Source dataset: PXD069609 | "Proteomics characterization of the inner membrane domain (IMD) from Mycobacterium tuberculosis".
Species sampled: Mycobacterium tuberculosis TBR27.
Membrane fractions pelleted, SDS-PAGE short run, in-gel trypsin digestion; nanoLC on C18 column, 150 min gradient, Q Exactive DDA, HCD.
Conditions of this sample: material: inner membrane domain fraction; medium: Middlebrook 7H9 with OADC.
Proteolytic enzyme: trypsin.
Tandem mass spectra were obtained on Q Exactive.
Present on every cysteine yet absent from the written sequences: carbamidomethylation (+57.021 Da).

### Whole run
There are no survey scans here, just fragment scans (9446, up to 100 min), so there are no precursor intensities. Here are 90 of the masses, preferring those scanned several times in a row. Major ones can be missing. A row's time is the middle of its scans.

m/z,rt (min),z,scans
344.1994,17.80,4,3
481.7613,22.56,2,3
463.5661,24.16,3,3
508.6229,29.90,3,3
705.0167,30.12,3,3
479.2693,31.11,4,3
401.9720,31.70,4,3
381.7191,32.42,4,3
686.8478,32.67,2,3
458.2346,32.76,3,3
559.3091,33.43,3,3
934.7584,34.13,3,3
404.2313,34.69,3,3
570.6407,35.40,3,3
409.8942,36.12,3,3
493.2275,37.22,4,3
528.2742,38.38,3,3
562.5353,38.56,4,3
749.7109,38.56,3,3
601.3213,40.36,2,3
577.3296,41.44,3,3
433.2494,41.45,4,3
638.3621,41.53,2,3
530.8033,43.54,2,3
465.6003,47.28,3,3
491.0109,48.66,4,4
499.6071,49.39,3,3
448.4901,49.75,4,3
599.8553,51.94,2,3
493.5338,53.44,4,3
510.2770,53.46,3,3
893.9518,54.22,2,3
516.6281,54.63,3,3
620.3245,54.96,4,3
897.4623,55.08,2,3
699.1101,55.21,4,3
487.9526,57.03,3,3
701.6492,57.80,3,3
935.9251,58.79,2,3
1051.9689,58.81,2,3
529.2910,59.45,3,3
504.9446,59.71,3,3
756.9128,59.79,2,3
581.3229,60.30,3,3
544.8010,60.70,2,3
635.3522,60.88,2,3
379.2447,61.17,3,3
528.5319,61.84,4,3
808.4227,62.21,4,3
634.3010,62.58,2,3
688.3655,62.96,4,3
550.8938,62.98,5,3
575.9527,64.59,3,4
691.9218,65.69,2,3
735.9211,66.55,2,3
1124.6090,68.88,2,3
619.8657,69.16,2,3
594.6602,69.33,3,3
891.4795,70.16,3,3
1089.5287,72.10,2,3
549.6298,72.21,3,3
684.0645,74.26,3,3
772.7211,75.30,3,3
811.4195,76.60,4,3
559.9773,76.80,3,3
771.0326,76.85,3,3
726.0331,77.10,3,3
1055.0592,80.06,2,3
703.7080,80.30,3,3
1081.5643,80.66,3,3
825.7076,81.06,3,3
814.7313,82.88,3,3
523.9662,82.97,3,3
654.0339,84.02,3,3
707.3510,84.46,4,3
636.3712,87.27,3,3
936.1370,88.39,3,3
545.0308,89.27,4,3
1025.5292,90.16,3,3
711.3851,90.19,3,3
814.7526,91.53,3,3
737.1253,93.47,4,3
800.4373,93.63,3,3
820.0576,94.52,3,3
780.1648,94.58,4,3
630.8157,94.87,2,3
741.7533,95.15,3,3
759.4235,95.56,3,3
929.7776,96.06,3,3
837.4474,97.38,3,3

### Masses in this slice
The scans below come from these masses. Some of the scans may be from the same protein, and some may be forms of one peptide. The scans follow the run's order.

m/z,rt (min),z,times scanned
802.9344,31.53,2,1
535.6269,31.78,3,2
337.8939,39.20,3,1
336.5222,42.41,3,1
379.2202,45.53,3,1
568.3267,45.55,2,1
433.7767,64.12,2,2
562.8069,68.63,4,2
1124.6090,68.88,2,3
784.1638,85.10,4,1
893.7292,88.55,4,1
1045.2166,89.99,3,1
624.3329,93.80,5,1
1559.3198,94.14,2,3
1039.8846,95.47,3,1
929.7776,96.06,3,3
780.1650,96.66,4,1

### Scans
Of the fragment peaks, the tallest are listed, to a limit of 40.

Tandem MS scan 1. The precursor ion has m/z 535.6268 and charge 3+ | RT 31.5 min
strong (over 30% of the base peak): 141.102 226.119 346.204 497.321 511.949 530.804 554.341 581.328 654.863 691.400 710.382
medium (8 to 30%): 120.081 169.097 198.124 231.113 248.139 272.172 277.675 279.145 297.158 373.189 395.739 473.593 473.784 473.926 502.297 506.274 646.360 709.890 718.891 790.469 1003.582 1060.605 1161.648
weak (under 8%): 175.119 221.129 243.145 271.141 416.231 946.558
Fragment ions:
y1 +R	175.119
y2 +P	272.172
y4 +PK	497.321
y5 +G	554.341
y5++	277.675
y6 +H	691.400
y6++	346.204
y7 +V	790.469
y7++	395.739
y9 +GV	946.558
y9++	473.784
y10 +G	1003.582
y10++	502.297
y11 +G	1060.605
y11++	530.804
y12 +T	1161.648
y12++	581.328
y13++ +F	654.863
y14++ +Q	718.891
y15+++ +P	511.949
b2 +AP	169.097
b3 +Q	297.158
y14-H2O++	709.890
y14-NH3++	710.382
b3-H2O	279.145
a2	141.102
int. PQ-CO	198.124
int. PQ	226.119
int. GGGV	271.141
int. PQF	373.189
imm F	120.081
Best hit: APQFTGGGVVHGPKPR
Confidence: 0.99

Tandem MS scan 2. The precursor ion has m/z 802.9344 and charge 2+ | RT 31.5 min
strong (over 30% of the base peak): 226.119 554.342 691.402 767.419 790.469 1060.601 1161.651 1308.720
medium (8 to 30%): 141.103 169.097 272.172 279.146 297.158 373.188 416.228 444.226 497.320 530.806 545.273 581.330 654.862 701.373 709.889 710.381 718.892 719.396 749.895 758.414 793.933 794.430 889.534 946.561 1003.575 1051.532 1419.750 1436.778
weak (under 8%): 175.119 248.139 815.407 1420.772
Same neutral mass as scan 1, in a different charge state and at about the same time. Shared peaks include scan 1's y9, y10, y11, y11++, y12, y12++, y13++ and y14++.
Fragment ions:
y1 +R	175.119
y2 +P	272.172
y4 +PK	497.320
y5 +G	554.342
y6 +H	691.402
y7 +V	790.469
y8 +V	889.534
y9 +G	946.561
y10 +G	1003.575
y11 +G	1060.601
y11++	530.806
y12 +T	1161.651
y12++	581.330
y13 +F	1308.720
y13++	654.862
y14 +Q	1436.778
y14++	718.892
y15++ +P	767.419
b2 +AP	169.097
b3 +Q	297.158
b4 +F	444.226
b5 +T	545.273
b9	815.407
b11 +VH	1051.532
y14-NH3	1419.750
y14-H2O++	709.889
y14-NH3++	710.381
y15-H2O++	758.414
b3-H2O	279.146
a2	141.103
a4	416.228
prec-H2O++	793.933
prec-NH3++	794.430
int. PQ	226.119
int. PQF	373.188
y14++ M+1	719.396
y14-NH3 M+1	1420.772
Best hit: APQFTGGGVVHGPKPR
Confidence: 0.99

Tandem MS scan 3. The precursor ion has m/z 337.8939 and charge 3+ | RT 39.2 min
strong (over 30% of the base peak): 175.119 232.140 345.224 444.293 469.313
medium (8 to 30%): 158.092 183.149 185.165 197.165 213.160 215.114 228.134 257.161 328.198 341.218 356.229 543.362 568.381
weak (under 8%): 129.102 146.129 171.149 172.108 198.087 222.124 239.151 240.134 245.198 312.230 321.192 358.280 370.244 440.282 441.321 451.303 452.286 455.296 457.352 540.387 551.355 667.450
Fragment ions:
y1 +R	175.119
y2 +G	232.140
y3 +I	345.224
y4 +V	444.293
y5 +V	543.362
b2 +KQ	257.161
b3 +V	356.229
b4 +L	469.313
b5 +V	568.381
b6 +V	667.450
y1-NH3	158.092
y2-NH3	215.114
y3-NH3	328.198
b2-H2O	239.151
b2-NH3	240.134
b4-H2O	451.303
b4-NH3	452.286
b5-NH3	551.355
a4	441.321
a5	540.387
int. VL-CO	185.165
int. VL	213.160
int. QV	228.134
int. VLV	312.230
int. QVL	341.218
int. QVLV	440.282
Best hit: KQVLVVIGR
Confidence: 0.99

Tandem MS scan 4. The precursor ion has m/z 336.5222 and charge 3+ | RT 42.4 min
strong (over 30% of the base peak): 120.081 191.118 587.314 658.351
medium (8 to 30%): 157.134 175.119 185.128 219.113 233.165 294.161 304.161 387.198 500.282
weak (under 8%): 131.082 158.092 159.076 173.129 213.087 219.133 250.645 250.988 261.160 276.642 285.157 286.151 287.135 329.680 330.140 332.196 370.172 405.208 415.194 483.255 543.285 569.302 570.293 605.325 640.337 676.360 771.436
Fragment ions:
y1 +R	175.119
y2 +E	304.161
y3 +T	405.208
y5 +SL	605.325
y6 +A	676.360
b2 +AF	219.113
b3 +L	332.196
y1-NH3	158.092
y2-H2O	286.151
y2-NH3	287.135
y3-H2O	387.198
y4-H2O	500.282
y4-H2O++	250.645
y5-H2O	587.314
y5-H2O++	294.161
y6-H2O	658.351
y6-H2O++	329.680
y7-H2O	771.436
a2	191.118
int. AS-CO	131.082
int. LA-CO	157.134
int. AS	159.076
int. LA	185.128
int. FL-CO	233.165
int. FL	261.160
imm F	120.081
Best hit: AFLASLTER
Confidence: 0.99

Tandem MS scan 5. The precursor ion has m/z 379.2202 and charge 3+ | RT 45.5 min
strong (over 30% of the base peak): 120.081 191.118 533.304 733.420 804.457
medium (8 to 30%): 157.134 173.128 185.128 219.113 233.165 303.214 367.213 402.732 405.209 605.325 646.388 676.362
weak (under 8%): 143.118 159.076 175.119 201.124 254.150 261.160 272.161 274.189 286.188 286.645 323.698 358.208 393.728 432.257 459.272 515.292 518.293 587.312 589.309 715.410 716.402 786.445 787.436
Relative to scan 4, the neutral mass is about 128.09 Da heavier. The peaks in common include that scan's b2. Moved by the same mass: that scan's y1 to 303.214 (y2 here), y2 to 432.257 (y3 here), y3 to 533.304 (y4 here), y5 to 733.420 (y6 here), y6 to 804.457 (y7 here).
Fragment ions:
y2 +RK	303.214
y3 +E	432.257
y4 +T	533.304
y5 +L	646.388
y5++	323.698
y6 +S	733.420
y6++	367.213
y7 +A	804.457
y7++	402.732
y8++ +L	459.272
b2 +AF	219.113
y2-NH3	286.188
y4-H2O	515.292
y6-H2O	715.410
y6-H2O++	358.208
y7-H2O	786.445
y7-NH3	787.436
y7-H2O++	393.728
a2	191.118
int. LA-CO	157.134
int. AS	159.076
int. SL-CO	173.128
int. LA	185.128
int. SL	201.124
int. FL-CO	233.165
int. LAS-H2O	254.150
int. FL	261.160
int. LAS	272.161
imm F	120.081
Best hit: AFLASLTERK
Confidence: 0.99

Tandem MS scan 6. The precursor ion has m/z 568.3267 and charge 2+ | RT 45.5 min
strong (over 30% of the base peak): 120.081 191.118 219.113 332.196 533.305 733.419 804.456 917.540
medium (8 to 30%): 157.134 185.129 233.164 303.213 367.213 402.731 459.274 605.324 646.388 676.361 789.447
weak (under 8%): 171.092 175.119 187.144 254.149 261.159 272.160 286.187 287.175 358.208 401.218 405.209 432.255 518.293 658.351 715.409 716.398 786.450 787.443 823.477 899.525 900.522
The same neutral mass as scan 5, in a different charge state and at about the same time. Recurring here: that scan's y3, y4, y5, y6, y6++, y7, y7++ and y8++.
Fragment ions:
y2 +RK	303.213
y3 +E	432.255
y4 +T	533.305
y5 +L	646.388
y6 +S	733.419
y6++	367.213
y7 +A	804.456
y7++	402.731
y8 +L	917.540
y8++	459.274
b2 +AF	219.113
b3 +L	332.196
y2-NH3	286.187
y6-H2O	715.409
y6-NH3	716.398
y6-H2O++	358.208
y7-H2O	786.450
y8-H2O	899.525
y8-NH3	900.522
a2	191.118
int. LA-CO	157.134
int. LA	185.129
int. FL-CO	233.164
int. LAS-H2O	254.149
int. FL	261.159
int. LAS	272.160
imm F	120.081
y7-H2O M+1	787.443
Best hit: AFLASLTERK
Confidence: 0.99

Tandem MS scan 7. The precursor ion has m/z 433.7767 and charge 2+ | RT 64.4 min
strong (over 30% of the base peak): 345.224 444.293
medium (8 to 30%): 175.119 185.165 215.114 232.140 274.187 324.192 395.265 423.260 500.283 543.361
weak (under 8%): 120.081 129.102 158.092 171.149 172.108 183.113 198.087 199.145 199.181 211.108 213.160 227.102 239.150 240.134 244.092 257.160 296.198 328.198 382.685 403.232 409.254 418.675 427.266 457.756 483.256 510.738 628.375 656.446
Relative to scan 3, this peptide measures about 145.12 Da lighter. Shared peaks include that scan's y1, y2, y3, y4 and y5. Shifted by that mass: scan 3's b3 to 211.108 (b2 here), b4 to 324.192 (b3 here), b5 to 423.260 (b4 here).
Fragment ions:
y1 +R	175.119
y2 +G	232.140
y3 +I	345.224
y4 +V	444.293
y5 +V	543.361
y6 +L	656.446
b2 +[Gln->pyro-Glu]-QV	211.108
b3 +L	324.192
b4 +V	423.260
y1-NH3	158.092
y2-NH3	215.114
y3-NH3	328.198
y4-NH3	427.266
a2	183.113
a3	296.198
a4	395.265
int. VV-CO	171.149
int. VL-CO	185.165
int. VV	199.145
int. VL	213.160
Best hit: [Gln->pyro-Glu]-QVLVVIGR
Confidence: 0.99

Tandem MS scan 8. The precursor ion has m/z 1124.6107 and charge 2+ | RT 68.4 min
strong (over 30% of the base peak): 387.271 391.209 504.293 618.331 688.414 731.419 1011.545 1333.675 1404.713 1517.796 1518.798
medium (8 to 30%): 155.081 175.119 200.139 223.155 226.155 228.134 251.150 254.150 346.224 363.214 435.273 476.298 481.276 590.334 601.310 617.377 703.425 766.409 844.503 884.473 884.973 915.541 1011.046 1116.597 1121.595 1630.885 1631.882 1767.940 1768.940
Fragment ions:
y1 +R	175.119
y3 +VL	387.271
y6 +TYD	766.409
y9 +QLN	1121.595
y11 +PD	1333.675
y12 +A	1404.713
y13 +L	1517.796
y14 +I	1630.885
y15 +H	1767.940
y15++	884.473
y18++ +PGV	1011.046
b2 +NL	228.134
b5 +PGV	481.276
b6 +H	618.331
b7 +I	731.419
b8 +L	844.503
b9 +A	915.541
b6-NH3	601.310
a2	200.139
a6	590.334
a7	703.425
int. PG	155.081
int. HI-CO	223.155
int. HI	251.150
int. PGV	254.150
int. PGVH	391.209
int. HILA	435.273
int. PGVHI	504.293
int. PGVHIL	617.377
y15++ M+1	884.973
y18++ M+1	1011.545
y13 M+1	1518.798
y14 M+1	1631.882
y15 M+1	1768.940
Best hit: NLPGVHILAPDQLNTYDVLR
Confidence: 0.99

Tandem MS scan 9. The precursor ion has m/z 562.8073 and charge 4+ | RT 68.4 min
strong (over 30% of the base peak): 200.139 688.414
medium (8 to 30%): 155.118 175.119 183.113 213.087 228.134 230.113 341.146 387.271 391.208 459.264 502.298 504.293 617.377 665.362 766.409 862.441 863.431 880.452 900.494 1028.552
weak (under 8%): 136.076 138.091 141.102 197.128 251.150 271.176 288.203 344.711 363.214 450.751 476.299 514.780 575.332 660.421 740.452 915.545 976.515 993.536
Same neutral mass as scan 8, at another charge and at about the same time. Shared peaks include scan 8's b2, b9, y1, y3 and y6.
Fragment ions:
y1 +R	175.119
y2 +L	288.203
y3 +V	387.271
y4 +D	502.298
y5 +Y	665.362
y6 +T	766.409
y7 +N	880.452
y8 +L	993.536
b2 +NL	228.134
b9	915.545
y2-NH3	271.176
y7-H2O	862.441
y7-NH3	863.431
y8-NH3	976.515
b19-H2O++	1028.552
a2	200.139
int. PD	213.087
int. HI	251.150
int. PDQ	341.146
int. PGVH	391.208
int. PGVHI	504.293
int. PGVHIL	617.377
imm Y	136.076
Best hit: NLPGVHILAPDQLNTYDVLR
Confidence: 0.99

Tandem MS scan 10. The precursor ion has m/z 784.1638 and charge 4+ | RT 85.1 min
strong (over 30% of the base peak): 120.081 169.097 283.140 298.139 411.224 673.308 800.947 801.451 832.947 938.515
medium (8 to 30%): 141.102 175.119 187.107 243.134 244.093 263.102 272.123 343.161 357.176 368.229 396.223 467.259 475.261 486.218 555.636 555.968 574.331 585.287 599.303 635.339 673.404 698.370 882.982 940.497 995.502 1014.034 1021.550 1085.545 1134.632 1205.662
Fragment ions:
y1 +R	175.119
y4 +TAQ	475.261
y5 +V	574.331
y6 +V	673.404
y7 +Q	801.451
y8 +H	938.515
y9 +M[Oxidation]	1085.545
y11++ +AL	635.339
y15++	832.947
y15+++	555.636
b3 +VDG	272.123
b4 +A	343.161
b6 +IE	585.287
b7 +L	698.370
b10 +PAE	995.502
y9-CH4SO	1021.550
y10-CH4SO	1134.632
y11-CH4SO	1205.662
y15-CH4SO++	800.947
a2	187.107
int. PA-CO	141.102
int. PA	169.097
int. IE	243.134
int. DGA	244.093
int. FD	263.102
int. PAN	283.140
int. PAE	298.139
int. DGAI	357.176
int. PANI	396.223
int. ELPA	411.224
int. PANIA	467.259
imm F	120.081
y15+++ M+1	555.968
Best hit: VDGAIELPAELFDVPANIALM[Oxidation]HQVVTAQR
Confidence: 0.99

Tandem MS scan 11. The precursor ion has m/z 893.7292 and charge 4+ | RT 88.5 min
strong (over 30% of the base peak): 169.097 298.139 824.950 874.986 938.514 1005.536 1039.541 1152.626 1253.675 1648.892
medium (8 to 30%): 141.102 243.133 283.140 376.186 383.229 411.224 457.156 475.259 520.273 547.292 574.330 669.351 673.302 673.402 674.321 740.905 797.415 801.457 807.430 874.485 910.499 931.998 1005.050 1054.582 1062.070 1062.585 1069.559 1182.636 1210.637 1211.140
Compared with scan 10, this peptide measures about 438.26 Da heavier. Recurring here: that scan's y4, y5, y6, y7 and y8.
Fragment ions:
y4	475.259
y5 +V	574.330
y6 +V	673.402
y7 +Q	801.457
y8 +H	938.514
y9 +M	1069.559
y10 +L	1182.636
y11 +A	1253.675
y13++ +NI	740.905
y15 +PA	1648.892
y15++	824.950
y16++ +V	874.485
y17++ +D	931.998
y18++ +F	1005.536
y19++ +L	1062.070
y22++ +PAE	1210.637
y22+++	807.430
b7	669.351
b9 +GA	797.415
b10 +I	910.499
b11 +E	1039.541
b11++	520.273
b12 +L	1152.626
int. PA-CO	141.102
int. PA	169.097
int. IE	243.133
int. PAN	283.140
int. PAE	298.139
int. LFD	376.186
int. ELPA	411.224
y16++ M+1	874.986
y19++ M+1	1062.585
y22++ M+1	1211.140
Best hit: TPAGKVDGAIELPAELFDVPANIALMHQVVTAQR
Confidence: 0.99

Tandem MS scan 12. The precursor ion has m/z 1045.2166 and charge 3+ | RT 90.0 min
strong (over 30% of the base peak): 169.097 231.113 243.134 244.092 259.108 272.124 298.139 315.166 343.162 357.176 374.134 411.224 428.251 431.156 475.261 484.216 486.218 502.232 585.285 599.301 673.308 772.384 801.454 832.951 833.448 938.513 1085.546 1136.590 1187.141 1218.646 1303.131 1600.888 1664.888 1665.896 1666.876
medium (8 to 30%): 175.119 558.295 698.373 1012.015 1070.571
Same neutral mass as scan 10, in a different charge state, but 5 min later. Recurring here: scan 10's b6, b7, y1, y4, y7, y8, y9 and y15++.
Fragment ions:
y1 +R	175.119
y4 +TAQ	475.261
y7 +QVV	801.454
y8 +H	938.513
y9 +M[Oxidation]	1085.546
y15	1664.888
y15++	832.951
y22++	1218.646
b3 +VDG	272.124
b4 +A	343.162
b6 +IE	585.285
b7 +L	698.373
y15-CH4SO	1600.888
a4	315.166
int. DGA	244.092
int. PAE	298.139
int. DGAI	357.176
int. ELPA	411.224
int. QVVT	428.251
int. PAELF	558.295
y15++ M+1	833.448
y15 M+1	1665.896
y15 M+2	1666.876
Best hit: VDGAIELPAELFDVPANIALM[Oxidation]HQVVTAQR
Confidence: 0.90

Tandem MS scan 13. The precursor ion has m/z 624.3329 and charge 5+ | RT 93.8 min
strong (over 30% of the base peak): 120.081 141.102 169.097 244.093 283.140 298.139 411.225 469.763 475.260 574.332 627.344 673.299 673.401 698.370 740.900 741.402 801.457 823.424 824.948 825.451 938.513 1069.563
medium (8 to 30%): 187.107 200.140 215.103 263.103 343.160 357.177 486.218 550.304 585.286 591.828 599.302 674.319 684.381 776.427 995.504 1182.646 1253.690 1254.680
Relative to scan 10, this peptide measures about 16.00 Da lighter. Recurring here: scan 10's b6, b7, b10, y4, y5, y6, y7 and y8. Moved by the same mass, divided by the ion's charge: that scan's y9 to 1069.563, y11++ to 627.344, y15++ to 824.948, y15+++ to 550.304.
Fragment ions:
y4	475.260
y5 +V	574.332
y6 +V	673.401
y7 +Q	801.457
y8 +H	938.513
y8++	469.763
y9 +M	1069.563
y10 +L	1182.646
y10++	591.828
y11 +A	1253.690
y11++	627.344
y13++ +NI	740.900
y14++ +A	776.427
y15++ +P	824.948
y15+++	550.304
b2 +VD	215.103
b4 +GA	343.160
b6 +IE	585.286
b7 +L	698.370
b10 +PAE	995.504
a2	187.107
int. PA-CO	141.102
int. PA	169.097
int. DGA	244.093
int. FD	263.103
int. PAN	283.140
int. PAE	298.139
int. DGAI	357.177
int. ELPA	411.225
imm F	120.081
y13++ M+1	741.402
y15++ M+1	825.451
y11 M+1	1254.680
Best hit: VDGAIELPAELFDVPANIALMHQVVTAQR
Confidence: 0.99

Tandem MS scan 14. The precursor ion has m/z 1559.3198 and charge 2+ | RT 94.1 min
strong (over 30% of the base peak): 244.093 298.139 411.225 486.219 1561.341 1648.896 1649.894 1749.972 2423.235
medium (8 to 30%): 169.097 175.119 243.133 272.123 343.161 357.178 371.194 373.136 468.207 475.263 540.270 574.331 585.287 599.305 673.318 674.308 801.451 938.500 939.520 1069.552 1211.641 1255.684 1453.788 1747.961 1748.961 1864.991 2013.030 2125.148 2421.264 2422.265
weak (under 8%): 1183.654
The same neutral mass as scan 13, in a different charge state and at about the same time. Shared peaks include that scan's b4, b6, y4, y5, y7 and y9.
Fragment ions:
y1 +R	175.119
y4 +TAQ	475.263
y5 +V	574.331
y7 +QV	801.451
y9 +MH	1069.552
y15	1648.896
y16 +V	1747.961
b3 +VDG	272.123
b4 +A	343.161
b6 +IE	585.287
b18	1864.991
int. DGA	244.093
int. PAE	298.139
int. DGAI	357.178
int. GAIE	371.194
int. ELPA	411.225
int. PAELFD	673.318
Best hit: VDGAIELPAELFDVPANIALMHQVVTAQR
Confidence: 0.90

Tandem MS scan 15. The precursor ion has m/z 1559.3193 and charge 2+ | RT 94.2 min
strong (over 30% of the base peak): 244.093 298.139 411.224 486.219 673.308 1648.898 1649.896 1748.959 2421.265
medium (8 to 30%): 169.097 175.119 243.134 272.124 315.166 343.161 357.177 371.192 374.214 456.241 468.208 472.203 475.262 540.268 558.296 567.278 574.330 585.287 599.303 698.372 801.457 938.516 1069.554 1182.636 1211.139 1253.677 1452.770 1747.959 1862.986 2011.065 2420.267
Same precursor as scan 14 and at about the same time. Recurring here: scan 14's b6, y1, y4, y5, y7, y9, y15 and y16.
Fragment ions:
y1 +R	175.119
y3 +AQ	374.214
y4 +T	475.262
y5 +V	574.330
y7 +QV	801.457
y8 +H	938.516
y9 +M	1069.554
y10 +L	1182.636
y11 +A	1253.677
y15	1648.898
y16 +V	1747.959
y17 +D	1862.986
y22	2420.267
b3 +VDG	272.124
b4 +A	343.161
b5 +I	456.241
b6 +E	585.287
b7 +L	698.372
b6-H2O	567.278
a4	315.166
int. PA	169.097
int. IE	243.134
int. DGA	244.093
int. PAE	298.139
int. DGAI	357.177
int. GAIE	371.192
int. ELPA	411.224
int. PAELF	558.296
y15 M+1	1649.896
y16 M+1	1748.959
y22 M+1	2421.265
Best hit: VDGAIELPAELFDVPANIALMHQVVTAQR
Confidence: 0.99

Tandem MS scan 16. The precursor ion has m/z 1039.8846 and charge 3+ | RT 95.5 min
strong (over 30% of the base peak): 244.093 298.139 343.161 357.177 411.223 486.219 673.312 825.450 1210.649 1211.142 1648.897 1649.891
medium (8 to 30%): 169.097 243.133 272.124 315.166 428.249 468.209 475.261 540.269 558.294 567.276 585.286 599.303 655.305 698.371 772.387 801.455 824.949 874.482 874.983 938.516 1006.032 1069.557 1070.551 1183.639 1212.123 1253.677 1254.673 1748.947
The same neutral mass as scan 13, at another charge, but 2 min later. The peaks in common include that scan's b6, b7, y4, y7, y8, y9, y11 and y15++.
Fragment ions:
y4	475.261
y7 +QVV	801.455
y8 +H	938.516
y9 +M	1069.557
y11 +AL	1253.677
y15	1648.897
y15++	824.949
y16++ +V	874.482
y22++	1210.649
b3 +VDG	272.124
b4 +A	343.161
b6 +IE	585.286
b7 +L	698.371
b6-H2O	567.276
a4	315.166
int. DGA	244.093
int. PAE	298.139
int. DGAI	357.177
int. ELPA	411.223
int. QVVT	428.249
int. PAELF	558.294
int. PAELFD	673.312
y15++ M+1	825.450
y16++ M+1	874.983
y9 M+1	1070.551
y22++ M+1	1211.142
y11 M+1	1254.673
y15 M+1	1649.891
Best hit: VDGAIELPAELFDVPANIALMHQVVTAQR
Confidence: 0.90

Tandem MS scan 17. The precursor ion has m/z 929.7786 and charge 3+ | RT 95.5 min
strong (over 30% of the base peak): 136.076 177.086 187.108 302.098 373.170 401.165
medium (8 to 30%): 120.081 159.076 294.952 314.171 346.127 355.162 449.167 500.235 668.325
Fragment ions:
y2 +SA	177.086
b3 +ADD	302.098
b4 +V	401.165
b5 +V	500.235
a2	159.076
a4	373.170
int. SV	187.108
int. DVV	314.171
int. SEE	346.127
imm F	120.081
imm Y	136.076
Best hit: ADDVVFSVEALNAYIAANTTTSEEVSA
Confidence: 0.60

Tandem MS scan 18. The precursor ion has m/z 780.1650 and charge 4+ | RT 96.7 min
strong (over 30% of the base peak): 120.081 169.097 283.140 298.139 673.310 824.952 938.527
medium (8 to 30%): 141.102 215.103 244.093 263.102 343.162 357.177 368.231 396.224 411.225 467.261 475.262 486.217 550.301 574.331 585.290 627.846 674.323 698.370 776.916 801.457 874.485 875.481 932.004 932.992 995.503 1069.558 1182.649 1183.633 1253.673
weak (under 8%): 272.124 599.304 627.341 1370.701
The same neutral mass as scan 16, at another charge. Shared peaks include scan 16's b7, y4, y7, y8, y9, y11, y15++ and y16++.
Fragment ions:
y4	475.262
y5 +V	574.331
y7 +QV	801.457
y8 +H	938.527
y9 +M	1069.558
y10 +L	1182.649
y11 +A	1253.673
y11++	627.341
y15++	824.952
y15+++	550.301
y16++ +V	874.485
y17++ +D	932.004
b2 +VD	215.103
b3 +G	272.124
b4 +A	343.162
b6 +IE	585.290
b7 +L	698.370
b10 +PAE	995.503
b13 +LFD	1370.701
int. PA-CO	141.102
int. PA	169.097
int. DGA	244.093
int. FD	263.102
int. PAN	283.140
int. PAE	298.139
int. DGAI	357.177
int. PANI	396.224
int. ELPA	411.225
int. PANIA	467.261
int. PAELFD	673.310
imm F	120.081
y11++ M+1	627.846
int. PAELFD M+1	674.323
y10 M+1	1183.633
Best hit: VDGAIELPAELFDVPANIALMHQVVTAQR
Confidence: 0.99

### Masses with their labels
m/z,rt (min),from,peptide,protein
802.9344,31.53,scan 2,APQFTGGGVVHGPKPR,rplD
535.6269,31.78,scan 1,APQFTGGGVVHGPKPR,rplD
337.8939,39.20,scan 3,KQVLVVIGR,rplD
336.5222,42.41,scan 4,AFLASLTER,rplD
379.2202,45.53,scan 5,AFLASLTERK,rplD
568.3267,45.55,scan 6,AFLASLTERK,rplD
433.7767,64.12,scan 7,[Gln->pyro-Glu]-QVLVVIGR,rplD
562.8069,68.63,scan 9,NLPGVHILAPDQLNTYDVLR,rplD
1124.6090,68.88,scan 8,NLPGVHILAPDQLNTYDVLR,rplD
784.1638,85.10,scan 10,VDGAIELPAELFDVPANIALM[Oxidation]HQVVTAQR,rplD
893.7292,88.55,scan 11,TPAGKVDGAIELPAELFDVPANIALMHQVVTAQR,rplD
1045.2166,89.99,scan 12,VDGAIELPAELFDVPANIALM[Oxidation]HQVVTAQR,rplD
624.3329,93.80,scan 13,VDGAIELPAELFDVPANIALMHQVVTAQR,rplD
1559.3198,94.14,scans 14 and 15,VDGAIELPAELFDVPANIALMHQVVTAQR,rplD
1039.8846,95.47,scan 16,VDGAIELPAELFDVPANIALMHQVVTAQR,rplD
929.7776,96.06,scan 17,ADDVVFSVEALNAYIAANTTTSEEVSA (uncertain),"rplD, if the peptide is right"
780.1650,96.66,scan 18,VDGAIELPAELFDVPANIALMHQVVTAQR,rplD

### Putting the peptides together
- Scans 1, 2, 3, 4, 5, 6, 7, 8, 9, 10, 11, 12, 13, 14, 15, 16 and 18: 8 peptides of Large ribosomal subunit protein uL4 (rplD, P9WH85). These scans cover residues 15-48, 87-102, 149-166 and 177-196 of its 223 residues. Scan 17 may belong here too.